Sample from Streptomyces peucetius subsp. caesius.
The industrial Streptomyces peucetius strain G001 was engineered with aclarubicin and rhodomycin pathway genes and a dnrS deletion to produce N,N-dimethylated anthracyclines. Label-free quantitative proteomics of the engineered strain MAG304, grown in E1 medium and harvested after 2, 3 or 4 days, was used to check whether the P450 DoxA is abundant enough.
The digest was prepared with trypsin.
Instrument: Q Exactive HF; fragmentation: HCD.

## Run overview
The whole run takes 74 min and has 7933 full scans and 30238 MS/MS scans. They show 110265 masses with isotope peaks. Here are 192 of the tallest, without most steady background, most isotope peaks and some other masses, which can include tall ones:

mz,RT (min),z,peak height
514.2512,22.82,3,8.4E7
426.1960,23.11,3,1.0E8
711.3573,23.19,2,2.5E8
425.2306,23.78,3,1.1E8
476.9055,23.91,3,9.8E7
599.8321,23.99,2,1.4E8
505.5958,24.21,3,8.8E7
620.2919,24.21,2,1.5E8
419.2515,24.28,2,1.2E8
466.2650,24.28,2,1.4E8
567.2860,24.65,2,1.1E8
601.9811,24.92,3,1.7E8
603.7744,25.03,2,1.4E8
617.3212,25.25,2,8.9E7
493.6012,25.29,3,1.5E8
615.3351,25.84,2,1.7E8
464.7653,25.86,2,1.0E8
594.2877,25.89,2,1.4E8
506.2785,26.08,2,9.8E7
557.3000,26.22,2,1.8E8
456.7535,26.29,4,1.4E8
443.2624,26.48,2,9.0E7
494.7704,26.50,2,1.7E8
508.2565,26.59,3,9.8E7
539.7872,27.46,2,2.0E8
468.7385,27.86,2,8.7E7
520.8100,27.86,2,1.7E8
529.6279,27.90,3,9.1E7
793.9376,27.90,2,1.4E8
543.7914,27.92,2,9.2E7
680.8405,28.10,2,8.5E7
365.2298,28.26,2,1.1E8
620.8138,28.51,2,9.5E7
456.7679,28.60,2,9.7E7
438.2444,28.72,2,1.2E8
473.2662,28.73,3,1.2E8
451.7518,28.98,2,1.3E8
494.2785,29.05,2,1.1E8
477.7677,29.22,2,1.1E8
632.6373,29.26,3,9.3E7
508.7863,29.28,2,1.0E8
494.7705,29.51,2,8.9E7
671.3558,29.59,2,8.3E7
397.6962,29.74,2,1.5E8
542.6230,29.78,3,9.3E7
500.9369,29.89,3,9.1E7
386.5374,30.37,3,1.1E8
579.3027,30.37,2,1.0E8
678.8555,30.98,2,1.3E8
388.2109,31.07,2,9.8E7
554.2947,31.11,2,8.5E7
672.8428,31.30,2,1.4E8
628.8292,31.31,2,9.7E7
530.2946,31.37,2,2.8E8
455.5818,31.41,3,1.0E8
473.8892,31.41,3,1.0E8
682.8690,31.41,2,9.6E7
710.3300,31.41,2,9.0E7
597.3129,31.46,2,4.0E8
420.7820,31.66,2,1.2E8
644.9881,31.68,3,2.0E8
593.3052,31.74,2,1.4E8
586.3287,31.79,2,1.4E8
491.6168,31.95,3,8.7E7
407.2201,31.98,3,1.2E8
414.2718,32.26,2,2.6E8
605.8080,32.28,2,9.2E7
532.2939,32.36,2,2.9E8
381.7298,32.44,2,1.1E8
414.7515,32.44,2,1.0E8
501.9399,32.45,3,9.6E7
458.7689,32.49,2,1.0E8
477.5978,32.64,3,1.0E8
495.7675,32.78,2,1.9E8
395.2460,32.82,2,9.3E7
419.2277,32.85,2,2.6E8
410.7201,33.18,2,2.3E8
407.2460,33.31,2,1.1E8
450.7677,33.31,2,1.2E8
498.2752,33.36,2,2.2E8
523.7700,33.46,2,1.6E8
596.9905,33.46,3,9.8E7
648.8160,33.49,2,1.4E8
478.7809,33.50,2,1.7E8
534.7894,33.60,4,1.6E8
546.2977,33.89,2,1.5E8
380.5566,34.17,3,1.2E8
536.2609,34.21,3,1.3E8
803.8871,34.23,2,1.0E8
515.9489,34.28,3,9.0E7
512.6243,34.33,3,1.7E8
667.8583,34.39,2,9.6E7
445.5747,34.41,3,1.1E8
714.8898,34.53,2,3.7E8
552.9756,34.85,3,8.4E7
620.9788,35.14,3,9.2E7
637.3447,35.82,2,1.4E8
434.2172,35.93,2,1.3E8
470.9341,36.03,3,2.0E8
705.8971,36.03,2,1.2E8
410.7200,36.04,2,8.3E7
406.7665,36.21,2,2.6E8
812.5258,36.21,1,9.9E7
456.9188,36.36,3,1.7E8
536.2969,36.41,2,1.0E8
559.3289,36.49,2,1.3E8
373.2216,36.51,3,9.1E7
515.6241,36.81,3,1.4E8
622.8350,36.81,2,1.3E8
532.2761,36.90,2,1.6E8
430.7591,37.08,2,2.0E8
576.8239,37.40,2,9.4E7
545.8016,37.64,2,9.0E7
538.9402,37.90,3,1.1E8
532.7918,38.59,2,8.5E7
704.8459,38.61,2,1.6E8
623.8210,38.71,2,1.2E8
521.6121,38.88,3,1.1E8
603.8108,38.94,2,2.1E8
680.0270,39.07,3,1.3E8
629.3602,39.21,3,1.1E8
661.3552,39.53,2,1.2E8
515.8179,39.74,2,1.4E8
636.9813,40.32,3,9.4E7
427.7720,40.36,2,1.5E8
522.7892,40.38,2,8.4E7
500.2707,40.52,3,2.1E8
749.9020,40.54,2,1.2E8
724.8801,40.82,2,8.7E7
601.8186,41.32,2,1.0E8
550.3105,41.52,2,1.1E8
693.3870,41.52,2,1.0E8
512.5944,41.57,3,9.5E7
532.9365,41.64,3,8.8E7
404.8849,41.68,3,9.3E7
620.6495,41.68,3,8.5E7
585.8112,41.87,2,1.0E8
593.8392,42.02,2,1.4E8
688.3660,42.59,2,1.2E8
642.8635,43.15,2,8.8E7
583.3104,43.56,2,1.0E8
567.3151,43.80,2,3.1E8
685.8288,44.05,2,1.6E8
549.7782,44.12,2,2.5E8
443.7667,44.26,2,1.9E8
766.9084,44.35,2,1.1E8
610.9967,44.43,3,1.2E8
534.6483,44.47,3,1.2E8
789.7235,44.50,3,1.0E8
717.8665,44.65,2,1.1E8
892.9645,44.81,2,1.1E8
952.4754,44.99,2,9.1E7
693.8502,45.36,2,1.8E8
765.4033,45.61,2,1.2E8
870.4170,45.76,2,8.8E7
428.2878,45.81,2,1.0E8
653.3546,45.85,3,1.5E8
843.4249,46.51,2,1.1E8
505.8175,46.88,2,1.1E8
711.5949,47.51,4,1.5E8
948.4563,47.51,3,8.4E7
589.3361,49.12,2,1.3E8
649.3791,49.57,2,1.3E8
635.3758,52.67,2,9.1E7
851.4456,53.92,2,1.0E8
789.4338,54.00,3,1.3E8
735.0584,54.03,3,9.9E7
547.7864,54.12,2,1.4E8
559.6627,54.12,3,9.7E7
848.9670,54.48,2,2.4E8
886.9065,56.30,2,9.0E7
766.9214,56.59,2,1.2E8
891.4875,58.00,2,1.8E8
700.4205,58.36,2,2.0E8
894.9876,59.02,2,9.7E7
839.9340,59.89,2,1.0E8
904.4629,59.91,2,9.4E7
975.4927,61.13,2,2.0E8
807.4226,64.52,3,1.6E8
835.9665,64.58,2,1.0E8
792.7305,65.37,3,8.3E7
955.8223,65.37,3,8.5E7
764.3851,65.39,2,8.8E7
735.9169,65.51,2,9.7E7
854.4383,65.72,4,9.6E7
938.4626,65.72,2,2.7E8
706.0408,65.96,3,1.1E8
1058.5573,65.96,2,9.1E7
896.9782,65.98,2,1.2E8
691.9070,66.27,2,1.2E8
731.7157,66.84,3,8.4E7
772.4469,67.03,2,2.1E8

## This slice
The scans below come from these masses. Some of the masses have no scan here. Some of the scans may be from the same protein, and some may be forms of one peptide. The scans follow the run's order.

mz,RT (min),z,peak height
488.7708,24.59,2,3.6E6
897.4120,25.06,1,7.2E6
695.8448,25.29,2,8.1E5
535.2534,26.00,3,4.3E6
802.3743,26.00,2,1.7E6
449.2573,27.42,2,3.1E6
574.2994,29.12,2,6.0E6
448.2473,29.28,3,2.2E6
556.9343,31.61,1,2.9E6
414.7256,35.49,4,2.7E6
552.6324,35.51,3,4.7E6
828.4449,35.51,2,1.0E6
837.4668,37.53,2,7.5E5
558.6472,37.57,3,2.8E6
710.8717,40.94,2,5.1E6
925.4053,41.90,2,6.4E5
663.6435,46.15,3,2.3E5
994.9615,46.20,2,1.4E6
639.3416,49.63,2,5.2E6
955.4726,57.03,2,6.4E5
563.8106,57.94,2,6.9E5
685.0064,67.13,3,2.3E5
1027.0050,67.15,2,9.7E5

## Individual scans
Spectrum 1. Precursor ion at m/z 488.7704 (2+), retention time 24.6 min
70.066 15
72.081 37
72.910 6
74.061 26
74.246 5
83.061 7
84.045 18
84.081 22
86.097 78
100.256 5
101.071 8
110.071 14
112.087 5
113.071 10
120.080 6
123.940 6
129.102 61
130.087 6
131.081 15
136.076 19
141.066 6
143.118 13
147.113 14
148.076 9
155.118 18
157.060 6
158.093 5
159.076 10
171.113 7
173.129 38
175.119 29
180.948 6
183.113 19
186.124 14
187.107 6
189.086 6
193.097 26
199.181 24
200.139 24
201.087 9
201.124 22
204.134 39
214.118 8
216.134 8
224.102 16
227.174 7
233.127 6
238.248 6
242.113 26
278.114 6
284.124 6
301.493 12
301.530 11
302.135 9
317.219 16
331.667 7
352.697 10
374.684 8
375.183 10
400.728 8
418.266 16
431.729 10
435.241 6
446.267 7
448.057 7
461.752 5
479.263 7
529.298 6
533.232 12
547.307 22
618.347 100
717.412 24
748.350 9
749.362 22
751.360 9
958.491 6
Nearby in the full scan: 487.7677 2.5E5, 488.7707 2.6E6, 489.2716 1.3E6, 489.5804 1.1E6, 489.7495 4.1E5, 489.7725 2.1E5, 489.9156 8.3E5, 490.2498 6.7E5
Fragment assignments:
ion	m/z
imm(V)	72.081
imm(T)	74.061
imm(E-H2O)	84.045
imm(K-NH3)	84.081
imm(L/I)	86.097
y(1)-H2O	129.102
y(1)-NH3	130.087
a(2)	131.081
b(2)-H2O	141.066
y(1)	147.113
b(2)	159.076
y(2)-H2O	186.124
y(2)-NH3	187.107
y(2)	204.134
b(3)-H2O	242.113
int(AET-H2O)	284.124
int(AET)	302.135
y(3)	317.219
y(8)-H2O++	400.728
y(4)	418.266
y(5)-H2O	529.298
y(5)	547.307
y(6)	618.347
y(7)	717.412
Proposed sequence: ASTVAETIGK - confident

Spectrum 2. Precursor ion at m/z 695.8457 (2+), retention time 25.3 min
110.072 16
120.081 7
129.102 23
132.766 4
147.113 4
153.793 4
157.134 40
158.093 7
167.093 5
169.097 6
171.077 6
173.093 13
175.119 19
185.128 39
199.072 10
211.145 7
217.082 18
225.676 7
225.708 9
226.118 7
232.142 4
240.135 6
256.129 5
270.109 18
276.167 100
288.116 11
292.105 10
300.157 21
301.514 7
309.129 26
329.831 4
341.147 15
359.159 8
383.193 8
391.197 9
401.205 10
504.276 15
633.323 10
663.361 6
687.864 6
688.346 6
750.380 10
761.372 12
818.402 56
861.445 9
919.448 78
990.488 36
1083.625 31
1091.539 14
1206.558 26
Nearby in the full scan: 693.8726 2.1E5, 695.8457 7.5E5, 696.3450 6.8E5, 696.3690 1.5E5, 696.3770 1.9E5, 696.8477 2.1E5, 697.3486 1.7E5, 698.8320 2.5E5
Fragment assignments:
ion	m/z
a(2)	157.134
y(1)-NH3	158.093
int(TA)	173.093
y(1)	175.119
b(2)	185.128
int(DT-H2O)	199.072
int(DT)	217.082
y(2)	276.167
b(3)	300.157
int(ADTA)	359.159
b(4)-H2O	383.193
y(3)	391.197
b(4)	401.205
y(4)	504.276
y(5)	633.323
y(6)	761.372
y(7)	818.402
y(8)	919.448
y(9)	990.488
y(10)	1091.539
y(11)	1206.558
Proposed sequence: LADTATGQEIDTR - confident

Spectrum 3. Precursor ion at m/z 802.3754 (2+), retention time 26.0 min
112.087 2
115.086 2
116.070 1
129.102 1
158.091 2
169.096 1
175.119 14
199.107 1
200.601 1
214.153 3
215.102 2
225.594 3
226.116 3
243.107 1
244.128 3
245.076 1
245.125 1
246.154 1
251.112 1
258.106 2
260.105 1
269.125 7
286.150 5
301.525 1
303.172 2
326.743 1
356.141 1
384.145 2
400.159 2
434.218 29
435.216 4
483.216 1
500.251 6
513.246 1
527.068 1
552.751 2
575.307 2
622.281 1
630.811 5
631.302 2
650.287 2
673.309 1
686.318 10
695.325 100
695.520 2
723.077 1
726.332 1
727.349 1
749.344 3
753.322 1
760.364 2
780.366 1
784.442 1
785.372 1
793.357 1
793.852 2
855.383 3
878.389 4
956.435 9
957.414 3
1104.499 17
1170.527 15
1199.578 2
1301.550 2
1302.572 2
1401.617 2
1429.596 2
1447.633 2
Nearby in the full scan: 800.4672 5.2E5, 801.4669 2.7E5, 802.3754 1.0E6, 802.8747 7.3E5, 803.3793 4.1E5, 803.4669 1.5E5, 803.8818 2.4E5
Fragment assignments:
ion	m/z
imm(R-NH3)	112.087
y(1)-NH3	158.091
y(1)	175.119
b(2)	215.102
int(DE)	245.076
int(MQ)	260.105
y(2)-NH3	286.150
y(2)	303.172
y(3)	434.218
b(4)-NH3	483.216
b(4)	500.251
y(9)++	552.751
y(10)-NH3++	622.281
y(10)++	630.811
y(5)	650.287
y(11)-H2O++	686.318
y(11)++	695.325
b(6)	726.332
parent-H2O++	793.357
parent-NH3++	793.852
b(7)	855.383
y(7)	878.389
y(9)	1104.499
b(10)	1170.527
b(11)	1301.550
Proposed sequence: VDERPEEVTDMQR - confident
From: Transcription termination factor Rho (rho, A0ABY6IBZ3)

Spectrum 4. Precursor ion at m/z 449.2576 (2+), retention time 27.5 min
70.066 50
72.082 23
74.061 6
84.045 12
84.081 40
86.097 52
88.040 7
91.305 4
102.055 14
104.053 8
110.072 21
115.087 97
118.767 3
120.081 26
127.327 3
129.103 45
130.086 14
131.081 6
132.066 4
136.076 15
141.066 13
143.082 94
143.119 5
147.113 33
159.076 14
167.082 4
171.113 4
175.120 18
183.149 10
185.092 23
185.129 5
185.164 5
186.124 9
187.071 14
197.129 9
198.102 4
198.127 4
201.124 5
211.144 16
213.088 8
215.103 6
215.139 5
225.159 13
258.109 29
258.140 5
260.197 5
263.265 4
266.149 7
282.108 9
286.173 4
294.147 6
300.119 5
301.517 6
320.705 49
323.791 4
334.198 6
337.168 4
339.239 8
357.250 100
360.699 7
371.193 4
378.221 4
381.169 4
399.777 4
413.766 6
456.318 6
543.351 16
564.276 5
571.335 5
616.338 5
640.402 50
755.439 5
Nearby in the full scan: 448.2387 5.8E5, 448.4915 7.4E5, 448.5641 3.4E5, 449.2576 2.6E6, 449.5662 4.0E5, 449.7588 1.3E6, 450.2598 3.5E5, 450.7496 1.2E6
Fragment assignments:
ion	m/z
imm(P)	70.066
imm(V)	72.082
imm(K-NH3)	84.081
imm(L/I)	86.097
imm(D)	88.040
a(2)	115.087
y(1)-H2O	129.103
y(1)-NH3	130.086
b(2)	143.082
y(1)	147.113
int(AD-CO)	159.076
int(PS-H2O)	167.082
int(PL-CO)	183.149
int(PS)	185.092
int(AD)	187.071
int(VP)	197.129
int(PL)	211.144
int(DP)	213.088
b(3)	258.109
y(2)	260.197
int(DPS-H2O)	282.108
int(DPS)	300.119
y(6)++	320.705
y(3)-H2O	339.239
y(3)	357.250
y(7)++	378.221
y(4)	456.318
y(5)	543.351
y(6)	640.402
Proposed sequence: AADPSVPLK - confident
From: FAD-dependent oxidoreductase (OGH68_09220, A0ABY6I7D4)

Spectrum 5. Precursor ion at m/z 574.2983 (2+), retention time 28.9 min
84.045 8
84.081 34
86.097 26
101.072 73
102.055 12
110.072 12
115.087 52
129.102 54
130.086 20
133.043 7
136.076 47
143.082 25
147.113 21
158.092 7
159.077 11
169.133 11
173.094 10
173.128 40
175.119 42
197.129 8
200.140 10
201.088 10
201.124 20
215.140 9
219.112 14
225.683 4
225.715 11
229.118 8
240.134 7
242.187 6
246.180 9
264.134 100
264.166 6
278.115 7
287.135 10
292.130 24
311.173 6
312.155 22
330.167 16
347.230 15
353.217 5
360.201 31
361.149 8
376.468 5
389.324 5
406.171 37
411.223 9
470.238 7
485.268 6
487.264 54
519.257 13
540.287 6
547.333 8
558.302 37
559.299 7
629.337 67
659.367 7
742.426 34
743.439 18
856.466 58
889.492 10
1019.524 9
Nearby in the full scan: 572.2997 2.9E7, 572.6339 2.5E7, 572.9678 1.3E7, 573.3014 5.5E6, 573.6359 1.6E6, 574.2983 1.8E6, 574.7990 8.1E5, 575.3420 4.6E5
Fragment assignments:
ion	m/z
imm(L/I)	86.097
a(1)	101.072
int(AA-CO)	115.087
imm(Y)	136.076
int(AA)	143.082
y(1)-NH3	158.092
int(AS)	159.077
y(1)	175.119
int(AAP)	240.134
a(2)	264.134
int(YN)	278.115
b(2)	292.130
int(AAPA)	311.173
int(LAAP)	353.217
b(3)	406.171
y(5)-NH3	470.238
y(5)	487.264
b(4)	519.257
y(6)-H2O	540.287
y(6)	558.302
y(7)	629.337
y(8)	742.426
y(9)	856.466
y(10)	1019.524
Proposed sequence: [+57.0215]-AYNLAAPASGR - fairly confident
From: Transcription termination factor Rho (rho, A0ABY6IBZ3)

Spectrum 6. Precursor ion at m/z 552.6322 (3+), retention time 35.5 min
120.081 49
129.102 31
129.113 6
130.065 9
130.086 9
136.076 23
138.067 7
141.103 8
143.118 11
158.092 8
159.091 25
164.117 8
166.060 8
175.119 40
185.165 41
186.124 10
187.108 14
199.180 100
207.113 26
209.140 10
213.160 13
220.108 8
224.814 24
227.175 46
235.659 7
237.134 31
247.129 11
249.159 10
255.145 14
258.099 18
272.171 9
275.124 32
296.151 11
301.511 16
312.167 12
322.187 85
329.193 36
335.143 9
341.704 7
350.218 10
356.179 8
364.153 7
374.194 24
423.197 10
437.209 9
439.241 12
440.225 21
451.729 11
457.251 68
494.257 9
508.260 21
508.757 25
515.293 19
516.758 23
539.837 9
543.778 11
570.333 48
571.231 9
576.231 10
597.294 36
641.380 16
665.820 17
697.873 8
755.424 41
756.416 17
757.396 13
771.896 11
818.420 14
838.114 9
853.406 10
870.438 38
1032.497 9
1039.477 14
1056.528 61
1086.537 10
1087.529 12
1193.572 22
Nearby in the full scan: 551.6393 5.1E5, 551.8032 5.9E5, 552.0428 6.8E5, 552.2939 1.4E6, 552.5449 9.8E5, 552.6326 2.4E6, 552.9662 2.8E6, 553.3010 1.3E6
Fragment assignments:
ion	m/z
imm(R)	129.113
y(1)-NH3	158.092
imm(W)	159.091
y(1)	175.119
int(LV-CO)	185.165
a(2)	199.180
int(VH-CO)	209.140
int(LV)	213.160
b(2)	227.175
int(VH)	237.134
int(HH-CO)	247.129
y(2)-NH3	255.145
y(2)	272.171
int(HH)	275.124
y(3)-NH3	312.167
y(3)	329.193
int(LVH)	350.218
int(VHH)	374.194
y(4)-H2O	439.241
y(4)-NH3	440.225
y(4)	457.251
b(8)++	508.260
b(8)++ M+1	508.757
b(9)++	543.778
y(5)	570.333
int(HHWD)	576.231
y(10)++	597.294
y(6)	641.380
y(11)++	665.820
y(7)	755.424
y(13)++	771.896
y(8)-NH3	853.406
y(8)	870.438
y(9)-NH3	1039.477
y(9)	1056.528
b(9)	1086.537
y(10)	1193.572
Proposed sequence: LLVHHWDNALQGPR - confident
From: FAD-dependent oxidoreductase (OGH68_09220, A0ABY6I7D4)

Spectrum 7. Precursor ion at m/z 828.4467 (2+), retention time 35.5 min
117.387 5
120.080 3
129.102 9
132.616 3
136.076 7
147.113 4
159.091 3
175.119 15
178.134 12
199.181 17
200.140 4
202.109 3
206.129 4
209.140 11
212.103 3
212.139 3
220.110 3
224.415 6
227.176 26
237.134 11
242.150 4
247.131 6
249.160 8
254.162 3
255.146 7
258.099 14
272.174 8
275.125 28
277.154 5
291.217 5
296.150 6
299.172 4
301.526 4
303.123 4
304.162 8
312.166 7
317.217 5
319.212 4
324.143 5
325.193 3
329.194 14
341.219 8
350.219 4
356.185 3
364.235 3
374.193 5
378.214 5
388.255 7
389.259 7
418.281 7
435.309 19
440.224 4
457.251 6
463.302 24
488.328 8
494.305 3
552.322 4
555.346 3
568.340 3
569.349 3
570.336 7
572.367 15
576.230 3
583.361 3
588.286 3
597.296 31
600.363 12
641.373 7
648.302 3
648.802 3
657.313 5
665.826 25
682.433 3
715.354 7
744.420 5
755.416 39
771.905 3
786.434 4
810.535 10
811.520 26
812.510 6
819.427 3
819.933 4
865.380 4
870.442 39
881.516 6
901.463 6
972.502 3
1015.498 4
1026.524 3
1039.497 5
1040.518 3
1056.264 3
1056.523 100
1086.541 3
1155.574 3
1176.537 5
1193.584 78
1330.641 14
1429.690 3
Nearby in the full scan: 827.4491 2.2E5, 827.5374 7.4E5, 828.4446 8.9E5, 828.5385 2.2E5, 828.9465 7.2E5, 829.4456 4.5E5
The same neutral mass as scan 6, in a different charge state and at about the same time. The peaks in common include scan 6's y(6), y(7), y(8), y(9), y(10), y(10)++, y(11)++ and y(13)++.
Fragment assignments:
ion	m/z
imm(W)	159.091
y(1)	175.119
a(2)	199.181
int(VH-CO)	209.140
b(2)	227.176
int(VH)	237.134
int(LQ)	242.150
int(HH-CO)	247.131
y(2)-H2O	254.162
y(2)-NH3	255.146
y(2)	272.174
int(HH)	275.125
int(HW-CO)	296.150
int(NAL)	299.172
y(3)-NH3	312.166
int(HW)	324.143
y(3)	329.194
int(LVH)	350.219
int(VHH)	374.193
y(7)++	378.214
a(4)	435.309
y(4)-NH3	440.224
y(4)	457.251
b(4)	463.302
y(5)	570.336
a(5)	572.367
int(HHWD)	576.230
y(10)-H2O++	588.286
y(10)++	597.296
b(5)	600.363
y(6)	641.373
y(11)-NH3++	657.313
y(11)++	665.826
y(12)++	715.354
y(7)	755.416
y(13)++	771.905
b(6)	786.434
parent-H2O++	819.427
parent-NH3++	819.933
y(8)	870.442
b(7)	901.463
b(8)	1015.498
y(9)-NH3	1039.497
y(9)	1056.523
b(9)	1086.541
y(10)-NH3	1176.537
y(10)	1193.584
y(11)	1330.641
y(12)	1429.690
Proposed sequence: LLVHHWDNALQGPR - confident
From: FAD-dependent oxidoreductase (OGH68_09220, A0ABY6I7D4)

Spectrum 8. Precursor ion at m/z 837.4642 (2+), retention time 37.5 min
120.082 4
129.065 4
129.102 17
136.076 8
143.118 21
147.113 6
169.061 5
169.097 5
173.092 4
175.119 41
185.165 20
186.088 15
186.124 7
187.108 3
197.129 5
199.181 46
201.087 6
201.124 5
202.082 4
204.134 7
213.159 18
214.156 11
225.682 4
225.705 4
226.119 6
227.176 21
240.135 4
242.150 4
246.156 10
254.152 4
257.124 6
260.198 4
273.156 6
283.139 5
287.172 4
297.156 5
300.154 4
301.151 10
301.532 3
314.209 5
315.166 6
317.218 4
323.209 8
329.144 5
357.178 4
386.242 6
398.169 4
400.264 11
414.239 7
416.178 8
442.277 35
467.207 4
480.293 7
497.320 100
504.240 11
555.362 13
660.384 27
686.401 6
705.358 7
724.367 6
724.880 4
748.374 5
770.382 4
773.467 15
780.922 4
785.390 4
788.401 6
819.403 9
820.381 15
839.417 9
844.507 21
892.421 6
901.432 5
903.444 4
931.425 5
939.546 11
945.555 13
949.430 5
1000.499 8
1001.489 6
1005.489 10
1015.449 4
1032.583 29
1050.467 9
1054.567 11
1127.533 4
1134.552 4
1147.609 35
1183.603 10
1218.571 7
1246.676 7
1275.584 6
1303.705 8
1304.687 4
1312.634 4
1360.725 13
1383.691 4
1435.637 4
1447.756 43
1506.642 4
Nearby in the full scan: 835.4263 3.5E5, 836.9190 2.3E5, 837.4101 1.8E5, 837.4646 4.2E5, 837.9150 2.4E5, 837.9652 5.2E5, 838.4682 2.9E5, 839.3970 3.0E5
Fragment assignments:
ion	m/z
imm(Y)	136.076
int(TA)	173.092
y(1)	175.119
a(2)	199.181
int(LS)	201.124
int(SGG)	202.082
b(2)	227.176
int(SGGV)	301.151
b(3)	314.209
int(LSGG)	315.166
int(PPK)	323.209
int(GGVD)	329.144
y(3)	400.264
y(4)-NH3	480.293
y(4)	497.320
y(5)	660.384
y(6)	773.467
y(15)++	780.922
y(7)	844.507
y(8)	945.555
y(9)	1032.583
y(10)	1147.609
y(11)	1246.676
y(12)	1303.705
y(13)	1360.725
y(14)	1447.756
Proposed sequence: ILSGGVDSTALYPPKR - confident
From: Transcription termination factor Rho (rho, A0ABY6IBZ3)

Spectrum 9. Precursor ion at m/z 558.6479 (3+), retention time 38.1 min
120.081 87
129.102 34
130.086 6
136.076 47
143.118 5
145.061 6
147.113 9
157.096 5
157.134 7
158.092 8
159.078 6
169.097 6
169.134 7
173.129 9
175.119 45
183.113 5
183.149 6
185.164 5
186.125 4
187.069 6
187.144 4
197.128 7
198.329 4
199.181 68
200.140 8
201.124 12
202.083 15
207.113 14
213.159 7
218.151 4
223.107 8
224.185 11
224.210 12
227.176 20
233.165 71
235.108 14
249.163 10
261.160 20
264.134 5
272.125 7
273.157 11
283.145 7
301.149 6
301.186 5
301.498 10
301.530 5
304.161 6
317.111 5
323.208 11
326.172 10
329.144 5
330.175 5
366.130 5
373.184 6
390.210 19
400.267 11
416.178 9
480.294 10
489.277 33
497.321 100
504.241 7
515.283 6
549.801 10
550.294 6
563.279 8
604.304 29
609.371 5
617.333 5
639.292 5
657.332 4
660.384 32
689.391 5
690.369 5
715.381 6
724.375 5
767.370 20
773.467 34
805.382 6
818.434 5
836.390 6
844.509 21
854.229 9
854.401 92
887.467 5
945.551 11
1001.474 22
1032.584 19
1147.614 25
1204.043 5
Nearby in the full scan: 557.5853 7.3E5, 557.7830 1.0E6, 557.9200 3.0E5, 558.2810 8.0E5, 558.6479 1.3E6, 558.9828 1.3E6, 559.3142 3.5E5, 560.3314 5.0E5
The same neutral mass as scan 8, in a different charge state. The peaks in common include scan 8's y(3), y(4), y(5), y(6), y(7), y(8), y(9) and y(10).
Fragment assignments:
ion	m/z
imm(Y)	136.076
y(1)-NH3	158.092
y(1)	175.119
a(2)	199.181
int(SGG)	202.083
b(2)	227.176
y(4)++	249.163
int(GVD)	272.125
int(SGGV)	301.149
int(PPK)	323.208
int(GGVD)	329.144
y(3)	400.267
y(4)-NH3	480.294
y(4)	497.321
y(5)	660.384
y(14)-H2O++	715.381
y(14)++	724.375
y(6)	773.467
y(7)	844.509
y(8)	945.551
y(9)	1032.584
y(10)	1147.614
Proposed sequence: ILSGGVDSTALYPPKR - confident
From: Transcription termination factor Rho (rho, A0ABY6IBZ3)
Apparently also in the isolation window: IFSYDVTGGR, 2+, precursor 557.78. Ions: b(2) 261.160, y(4) 390.210, y(5) 489.277, y(6) 604.304, y(7) 767.370, y(8) 854.401, y(9) 1001.474

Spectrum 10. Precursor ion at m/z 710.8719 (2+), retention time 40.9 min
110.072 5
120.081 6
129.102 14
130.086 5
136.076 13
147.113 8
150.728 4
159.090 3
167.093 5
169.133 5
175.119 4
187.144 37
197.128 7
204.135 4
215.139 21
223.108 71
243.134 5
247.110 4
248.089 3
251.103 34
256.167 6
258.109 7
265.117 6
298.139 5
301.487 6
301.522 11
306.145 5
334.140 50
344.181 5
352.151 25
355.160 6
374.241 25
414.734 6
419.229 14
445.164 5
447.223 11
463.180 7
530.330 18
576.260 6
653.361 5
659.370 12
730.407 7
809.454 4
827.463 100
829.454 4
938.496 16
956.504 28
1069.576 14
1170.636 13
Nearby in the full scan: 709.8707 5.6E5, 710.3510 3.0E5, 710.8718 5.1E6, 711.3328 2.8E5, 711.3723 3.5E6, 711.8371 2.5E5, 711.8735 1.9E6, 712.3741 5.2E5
Fragment assignments:
ion	m/z
y(1)-H2O	129.102
y(1)-NH3	130.086
imm(Y)	136.076
y(1)	147.113
int(TI-CO)	187.144
int(TI-H2O)	197.128
int(TI)	215.139
a(2)	223.108
int(IE)	243.134
int(YT-H2O)	247.110
b(2)	251.103
int(AEG)	258.109
int(YT)	265.117
int(EPA)	298.139
b(3)-H2O	334.140
int(TIE)	344.181
b(3)	352.151
int(PAEG)	355.160
y(4)	374.241
b(4)-H2O	447.223
y(6)	530.330
b(5)-H2O	576.260
y(7)	659.370
y(8)	730.407
y(9)-H2O	809.454
y(9)	827.463
y(10)-H2O	938.496
y(10)	956.504
y(11)	1069.576
y(12)	1170.636
Proposed sequence: SYTIEPAEGVGGLK - confident

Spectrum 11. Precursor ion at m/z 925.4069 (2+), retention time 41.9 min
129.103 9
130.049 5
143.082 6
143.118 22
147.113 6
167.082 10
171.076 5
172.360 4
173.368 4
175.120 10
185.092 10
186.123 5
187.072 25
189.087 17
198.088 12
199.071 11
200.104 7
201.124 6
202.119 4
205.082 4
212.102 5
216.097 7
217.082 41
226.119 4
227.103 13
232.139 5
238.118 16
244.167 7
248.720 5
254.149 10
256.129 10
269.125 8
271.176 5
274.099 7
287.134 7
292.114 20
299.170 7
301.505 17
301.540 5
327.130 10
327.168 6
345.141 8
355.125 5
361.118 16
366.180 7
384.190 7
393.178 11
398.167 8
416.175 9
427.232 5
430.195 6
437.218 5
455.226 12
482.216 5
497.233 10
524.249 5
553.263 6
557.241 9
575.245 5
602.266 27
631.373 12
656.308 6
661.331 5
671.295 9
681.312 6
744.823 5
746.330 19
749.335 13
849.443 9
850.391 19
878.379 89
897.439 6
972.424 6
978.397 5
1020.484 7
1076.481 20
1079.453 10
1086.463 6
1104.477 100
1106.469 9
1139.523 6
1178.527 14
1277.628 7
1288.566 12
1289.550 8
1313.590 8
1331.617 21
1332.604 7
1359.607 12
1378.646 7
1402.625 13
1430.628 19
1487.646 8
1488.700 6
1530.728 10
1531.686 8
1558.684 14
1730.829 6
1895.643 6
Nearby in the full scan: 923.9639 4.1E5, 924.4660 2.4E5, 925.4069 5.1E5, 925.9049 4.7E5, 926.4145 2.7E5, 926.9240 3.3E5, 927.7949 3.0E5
Fragment assignments:
ion	m/z
y(2)-H2O	187.072
int(GAS-H2O)	198.088
int(AAG)	200.104
y(2)	205.082
int(GAS)	216.097
int(PSA-H2O)	238.118
int(PSA)	256.129
y(3)-H2O	274.099
int(SAAG)	287.134
y(3)	292.114
int(PSAA)	327.168
y(4)-H2O	345.141
int(PSAAG)	384.190
int(PSAAGA)	455.226
int(PEPSAA)	553.263
b(5)	602.266
b(12)-H2O++	671.295
y(9)	746.330
b(6)	749.335
b(7)	878.379
y(11)	972.424
a(9)	1076.481
b(9)-H2O	1086.463
b(9)	1104.477
b(11)	1288.566
b(12)	1359.607
b(13)	1430.628
b(14)	1487.646
b(15)	1558.684
Proposed sequence: RGSWDFEPEPSAAGASEG - confident

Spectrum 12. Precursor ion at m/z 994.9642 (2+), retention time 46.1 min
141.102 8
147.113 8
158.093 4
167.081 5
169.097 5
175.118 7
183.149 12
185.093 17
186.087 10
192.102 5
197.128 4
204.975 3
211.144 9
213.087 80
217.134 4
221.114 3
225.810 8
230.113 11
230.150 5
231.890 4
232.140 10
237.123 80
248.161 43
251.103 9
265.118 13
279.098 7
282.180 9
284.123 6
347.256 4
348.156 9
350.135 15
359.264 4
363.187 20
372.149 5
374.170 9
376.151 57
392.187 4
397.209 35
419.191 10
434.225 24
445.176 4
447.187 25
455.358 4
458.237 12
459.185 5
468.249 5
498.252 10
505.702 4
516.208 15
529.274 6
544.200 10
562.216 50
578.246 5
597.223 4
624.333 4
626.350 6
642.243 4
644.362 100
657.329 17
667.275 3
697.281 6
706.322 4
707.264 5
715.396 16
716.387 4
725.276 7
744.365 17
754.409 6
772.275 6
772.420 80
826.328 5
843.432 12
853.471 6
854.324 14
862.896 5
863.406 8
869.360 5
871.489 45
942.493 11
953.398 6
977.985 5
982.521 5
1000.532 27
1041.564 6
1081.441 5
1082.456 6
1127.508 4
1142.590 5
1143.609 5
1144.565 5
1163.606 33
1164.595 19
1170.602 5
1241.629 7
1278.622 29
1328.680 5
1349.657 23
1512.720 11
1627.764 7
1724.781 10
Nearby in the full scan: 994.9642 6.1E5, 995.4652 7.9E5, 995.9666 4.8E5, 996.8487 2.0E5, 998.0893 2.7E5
Fragment assignments:
ion	m/z
int(AP-CO)	141.102
y(1)	147.113
int(AP)	169.097
int(PI-CO)	183.149
int(PD-CO)	185.093
int(PI)	211.144
int(PD)	213.087
y(2)-H2O	230.150
a(2)	237.123
y(2)	248.161
int(DY-CO)	251.103
b(2)	265.118
int(DY)	279.098
int(API)	282.180
int(DYA)	350.135
y(3)	363.187
int(YPD)	376.151
int(PIAD)	397.209
y(4)	434.225
int(PDYA)	447.187
b(4)-H2O	459.185
int(PIADT)	498.252
int(PDYAD)	562.216
y(6)-H2O	626.350
y(6)	644.362
y(7)	715.396
int(PDYADY)	725.276
y(8)-H2O	754.409
y(8)	772.420
b(7)	826.328
y(9)-H2O	853.471
y(16)++	862.896
y(9)	871.489
y(10)-H2O	982.521
y(10)	1000.532
y(11)	1163.606
y(12)	1278.622
y(13)	1349.657
y(14)	1512.720
y(15)	1627.764
Proposed sequence: TYPDYADYEVGAPIADTK - confident

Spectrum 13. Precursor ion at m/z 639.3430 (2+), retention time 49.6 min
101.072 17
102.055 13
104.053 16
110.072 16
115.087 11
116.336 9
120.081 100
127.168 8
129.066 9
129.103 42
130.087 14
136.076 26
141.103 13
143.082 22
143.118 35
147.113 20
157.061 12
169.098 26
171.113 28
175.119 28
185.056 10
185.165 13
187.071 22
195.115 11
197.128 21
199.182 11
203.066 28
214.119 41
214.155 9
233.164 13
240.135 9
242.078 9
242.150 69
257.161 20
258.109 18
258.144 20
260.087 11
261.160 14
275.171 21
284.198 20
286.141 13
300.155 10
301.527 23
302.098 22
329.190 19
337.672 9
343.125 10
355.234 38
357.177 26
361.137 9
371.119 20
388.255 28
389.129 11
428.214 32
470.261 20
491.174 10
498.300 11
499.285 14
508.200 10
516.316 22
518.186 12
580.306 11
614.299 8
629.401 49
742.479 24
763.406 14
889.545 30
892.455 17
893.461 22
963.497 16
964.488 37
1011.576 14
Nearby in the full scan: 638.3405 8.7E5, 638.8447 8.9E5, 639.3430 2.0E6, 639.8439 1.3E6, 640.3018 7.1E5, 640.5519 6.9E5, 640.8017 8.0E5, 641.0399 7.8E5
Fragment assignments:
ion	m/z
imm(Q)	101.072
imm(E)	102.055
imm(F)	120.081
y(1)-H2O	129.103
y(1)-NH3	130.087
y(1)	147.113
b(2)-H2O	185.056
b(2)	203.066
b(3)-H2O	242.078
y(2)-H2O	257.161
y(2)-NH3	258.144
b(3)	260.087
y(2)	275.171
int(N[+0.9840]GE)	302.098
int(LLQ)	355.234
a(4)	361.137
b(4)-H2O	371.119
y(3)	388.255
b(4)	389.129
y(4)-H2O	498.300
y(4)-NH3	499.285
y(4)	516.316
b(5)-H2O	518.186
y(5)	629.401
y(6)	742.479
y(7)	889.545
Proposed sequence: SN[+0.9840]GEFLLQIQK - confident
From: Transcription termination factor Rho (rho, A0ABY6IBZ3)

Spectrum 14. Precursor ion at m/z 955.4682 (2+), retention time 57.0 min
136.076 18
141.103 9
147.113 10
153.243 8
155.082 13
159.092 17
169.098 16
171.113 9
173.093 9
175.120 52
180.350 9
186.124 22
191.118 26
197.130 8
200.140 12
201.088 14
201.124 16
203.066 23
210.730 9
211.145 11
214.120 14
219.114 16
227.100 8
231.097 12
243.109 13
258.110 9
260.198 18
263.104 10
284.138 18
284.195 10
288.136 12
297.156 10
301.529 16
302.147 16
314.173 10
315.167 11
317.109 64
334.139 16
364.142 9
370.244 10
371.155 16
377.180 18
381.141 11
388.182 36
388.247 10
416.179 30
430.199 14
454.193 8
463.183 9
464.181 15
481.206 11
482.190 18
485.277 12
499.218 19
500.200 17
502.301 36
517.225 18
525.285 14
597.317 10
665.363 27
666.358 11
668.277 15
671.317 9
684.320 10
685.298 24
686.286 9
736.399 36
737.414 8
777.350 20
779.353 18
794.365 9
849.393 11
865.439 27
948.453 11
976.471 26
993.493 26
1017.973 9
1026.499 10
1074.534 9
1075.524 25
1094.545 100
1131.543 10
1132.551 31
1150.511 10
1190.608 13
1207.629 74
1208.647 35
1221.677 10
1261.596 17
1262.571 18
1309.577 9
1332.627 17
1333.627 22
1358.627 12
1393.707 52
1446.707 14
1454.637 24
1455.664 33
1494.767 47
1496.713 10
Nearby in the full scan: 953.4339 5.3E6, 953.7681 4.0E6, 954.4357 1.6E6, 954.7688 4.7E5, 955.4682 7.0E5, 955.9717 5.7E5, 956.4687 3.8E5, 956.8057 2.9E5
Fragment assignments:
ion	m/z
imm(Y)	136.076
y(1)	147.113
imm(W)	159.092
int(EA-CO)	173.093
int(NV-CO)	186.124
int(EA)	201.088
int(VT)	201.124
b(2)	203.066
int(NV)	214.120
int(NQ)	243.109
int(QE)	258.110
y(2)	260.198
int(TW)	288.136
int(NVT-H2O)	297.156
int(NVT)	315.167
b(3)	317.109
y(3)-H2O	370.244
a(4)	388.182
b(4)	416.179
y(4)-NH3	485.277
b(5)-H2O	499.218
b(5)-NH3	500.200
y(4)	502.301
b(5)	517.225
y(5)	665.363
b(6)-H2O	685.298
b(6)-NH3	686.286
y(6)	736.399
y(7)	865.439
y(8)-NH3	976.471
y(8)	993.493
y(9)	1094.545
y(10)-NH3	1190.608
y(10)	1207.629
y(11)	1393.707
y(12)	1494.767
Proposed sequence: SDNVTWLTQEAYNQLK - confident
From: Transcription elongation factor GreA (greA, A0ABY6IAR0)

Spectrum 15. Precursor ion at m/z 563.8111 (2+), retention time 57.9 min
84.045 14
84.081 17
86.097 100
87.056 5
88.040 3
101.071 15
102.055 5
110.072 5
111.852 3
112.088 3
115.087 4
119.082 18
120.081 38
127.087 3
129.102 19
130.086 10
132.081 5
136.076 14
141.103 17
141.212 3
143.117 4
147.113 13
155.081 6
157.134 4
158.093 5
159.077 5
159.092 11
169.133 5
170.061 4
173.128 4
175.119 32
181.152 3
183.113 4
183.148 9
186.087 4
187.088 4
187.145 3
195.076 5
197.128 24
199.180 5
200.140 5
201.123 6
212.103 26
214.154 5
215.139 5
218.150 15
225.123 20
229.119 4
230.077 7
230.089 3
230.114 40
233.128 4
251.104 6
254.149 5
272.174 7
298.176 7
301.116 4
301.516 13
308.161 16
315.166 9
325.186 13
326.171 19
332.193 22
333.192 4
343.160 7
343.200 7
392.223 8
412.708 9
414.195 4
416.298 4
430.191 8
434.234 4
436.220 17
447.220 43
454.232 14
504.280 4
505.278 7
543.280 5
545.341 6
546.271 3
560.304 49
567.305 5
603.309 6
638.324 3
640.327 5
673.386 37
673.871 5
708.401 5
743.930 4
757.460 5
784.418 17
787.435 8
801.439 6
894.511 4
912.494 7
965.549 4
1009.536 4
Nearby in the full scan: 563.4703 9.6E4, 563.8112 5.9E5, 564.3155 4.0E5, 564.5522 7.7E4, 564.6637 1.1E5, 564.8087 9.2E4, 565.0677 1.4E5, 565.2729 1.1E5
Fragment assignments:
ion	m/z
a(1)	84.045
imm(K-NH3)	84.081
imm(L/I)	86.097
imm(N)	87.056
imm(D)	88.040
imm(Q)	101.071
y(1)-H2O	129.102
y(1)-NH3	130.086
y(1)	147.113
int(NA-CO)	158.093
int(NA)	186.087
int(LT-CO)	187.145
a(2)	197.128
y(2)-H2O	200.140
y(2)-NH3	201.123
int(TQ-H2O)	212.103
int(LT)	215.139
y(2)	218.150
b(2)	225.123
int(LD)	229.119
int(DN)	230.077
int(TQ)	230.114
a(3)	298.176
int(DNA)	301.116
b(3)-H2O	308.161
y(3)-NH3	315.166
int(LTQ-H2O)	325.186
b(3)	326.171
y(3)	332.193
int(LDN)	343.160
int(LTQ)	343.200
y(7)-H2O++	392.223
int(LDNA)	414.195
y(4)-NH3	430.191
b(4)-H2O	436.220
y(4)	447.220
b(4)	454.232
y(5)-NH3	543.280
y(5)	560.304
y(6)	673.386
y(7)-NH3	784.418
y(7)	801.439
Proposed sequence: [-17.0265]-QLTQLLDNAK - confident
From: Transcription elongation factor GreA (greA, A0ABY6IAR0)

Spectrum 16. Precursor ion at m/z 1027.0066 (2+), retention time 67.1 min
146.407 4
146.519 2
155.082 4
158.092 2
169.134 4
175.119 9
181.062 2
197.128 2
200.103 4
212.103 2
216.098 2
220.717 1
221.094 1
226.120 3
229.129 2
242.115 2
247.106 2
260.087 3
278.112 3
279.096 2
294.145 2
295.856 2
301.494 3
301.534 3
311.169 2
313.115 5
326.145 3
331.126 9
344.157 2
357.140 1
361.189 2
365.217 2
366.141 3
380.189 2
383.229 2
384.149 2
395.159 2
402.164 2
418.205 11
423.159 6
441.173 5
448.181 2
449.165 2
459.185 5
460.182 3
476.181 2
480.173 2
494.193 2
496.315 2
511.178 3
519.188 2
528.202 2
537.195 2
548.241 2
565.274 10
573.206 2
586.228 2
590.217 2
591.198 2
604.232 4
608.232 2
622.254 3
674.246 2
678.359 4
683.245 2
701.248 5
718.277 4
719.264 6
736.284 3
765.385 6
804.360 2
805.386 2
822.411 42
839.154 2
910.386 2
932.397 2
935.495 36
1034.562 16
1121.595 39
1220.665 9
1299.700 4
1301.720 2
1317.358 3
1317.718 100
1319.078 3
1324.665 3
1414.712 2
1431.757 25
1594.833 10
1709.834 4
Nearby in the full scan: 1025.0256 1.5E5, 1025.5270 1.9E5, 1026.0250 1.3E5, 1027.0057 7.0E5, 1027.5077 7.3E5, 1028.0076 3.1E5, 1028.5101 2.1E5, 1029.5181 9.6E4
Fragment assignments:
ion	m/z
y(1)-NH3	158.092
int(PV-CO)	169.134
y(1)	175.119
int(PV)	197.128
b(3)	200.103
int(NP)	212.103
int(AGS)	216.098
int(GSD)	260.087
int(YN)	278.112
int(DY)	279.096
int(NPV)	311.169
b(5)-H2O	326.145
int(AGSD)	331.126
b(5)	344.157
int(PVSV)	383.229
y(4)	418.205
b(6)-H2O	441.173
b(6)	459.185
int(SDYN)	480.173
int(PVSVI)	496.315
y(5)	565.274
b(7)-H2O	604.232
b(7)	622.254
y(6)	678.359
b(8)-H2O	718.277
b(8)-NH3	719.264
b(8)	736.284
y(7)	765.385
y(8)-NH3	805.386
y(8)	822.411
y(9)	935.495
y(10)	1034.562
y(11)	1121.595
y(12)	1220.665
y(13)-H2O	1299.700
y(13)	1317.718
y(14)	1431.757
y(15)	1594.833
Proposed sequence: GAAGSDYNPVSVIGSLFGGER - confident
From: Peptidoglycan binding domain-containing protein (OGH68_23955, A0ABY6IB36)

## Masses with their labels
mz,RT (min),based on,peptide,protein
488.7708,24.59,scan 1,ASTVAETIGK,-
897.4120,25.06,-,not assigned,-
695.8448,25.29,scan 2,LADTATGQEIDTR,-
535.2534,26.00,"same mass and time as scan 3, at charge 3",VDERPEEVTDMQR,rho
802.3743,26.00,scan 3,VDERPEEVTDMQR,rho
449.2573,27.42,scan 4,AADPSVPLK,FAD-dependent oxidoreductase (A0ABY6I7D4)
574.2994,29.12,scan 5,[+57.0215]-AYNLAAPASGR,rho
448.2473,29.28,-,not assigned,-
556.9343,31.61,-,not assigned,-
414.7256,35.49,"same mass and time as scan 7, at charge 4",LLVHHWDNALQGPR,FAD-dependent oxidoreductase (A0ABY6I7D4)
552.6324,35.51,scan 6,LLVHHWDNALQGPR,FAD-dependent oxidoreductase (A0ABY6I7D4)
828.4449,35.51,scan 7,LLVHHWDNALQGPR,FAD-dependent oxidoreductase (A0ABY6I7D4)
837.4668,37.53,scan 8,ILSGGVDSTALYPPKR,rho
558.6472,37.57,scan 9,ILSGGVDSTALYPPKR,rho
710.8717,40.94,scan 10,SYTIEPAEGVGGLK,-
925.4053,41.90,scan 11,RGSWDFEPEPSAAGASEG,-
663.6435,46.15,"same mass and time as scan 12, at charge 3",TYPDYADYEVGAPIADTK,-
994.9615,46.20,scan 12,TYPDYADYEVGAPIADTK,-
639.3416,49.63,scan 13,SN[+0.9840]GEFLLQIQK,rho
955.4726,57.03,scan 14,SDNVTWLTQEAYNQLK,greA
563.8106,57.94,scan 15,[-17.0265]-QLTQLLDNAK,greA
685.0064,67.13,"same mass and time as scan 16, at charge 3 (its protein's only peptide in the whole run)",GAAGSDYNPVSVIGSLFGGER,Peptidoglycan binding domain-containing protein (A0ABY6IB36) (rests on one peptide)
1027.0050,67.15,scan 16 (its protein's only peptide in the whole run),GAAGSDYNPVSVIGSLFGGER,Peptidoglycan binding domain-containing protein (A0ABY6IB36) (rests on one peptide)

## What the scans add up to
- Scans 3, 5, 8, 9 and 13: 4 peptides of Transcription termination factor Rho (rho, A0ABY6IBZ3). These scans cover residues 467-479, 531-557 and 666-676 of its 686 residues.
- Scans 4, 6 and 7: 2 peptides of FAD-dependent oxidoreductase (OGH68_09220, A0ABY6I7D4). These scans cover residues 290-303 and 397-405 of its 411 residues.
- Scans 14 and 15: 2 peptides of Transcription elongation factor GreA (greA, A0ABY6IAR0). These scans cover residues 5-20 and 69-78 of its 165 residues.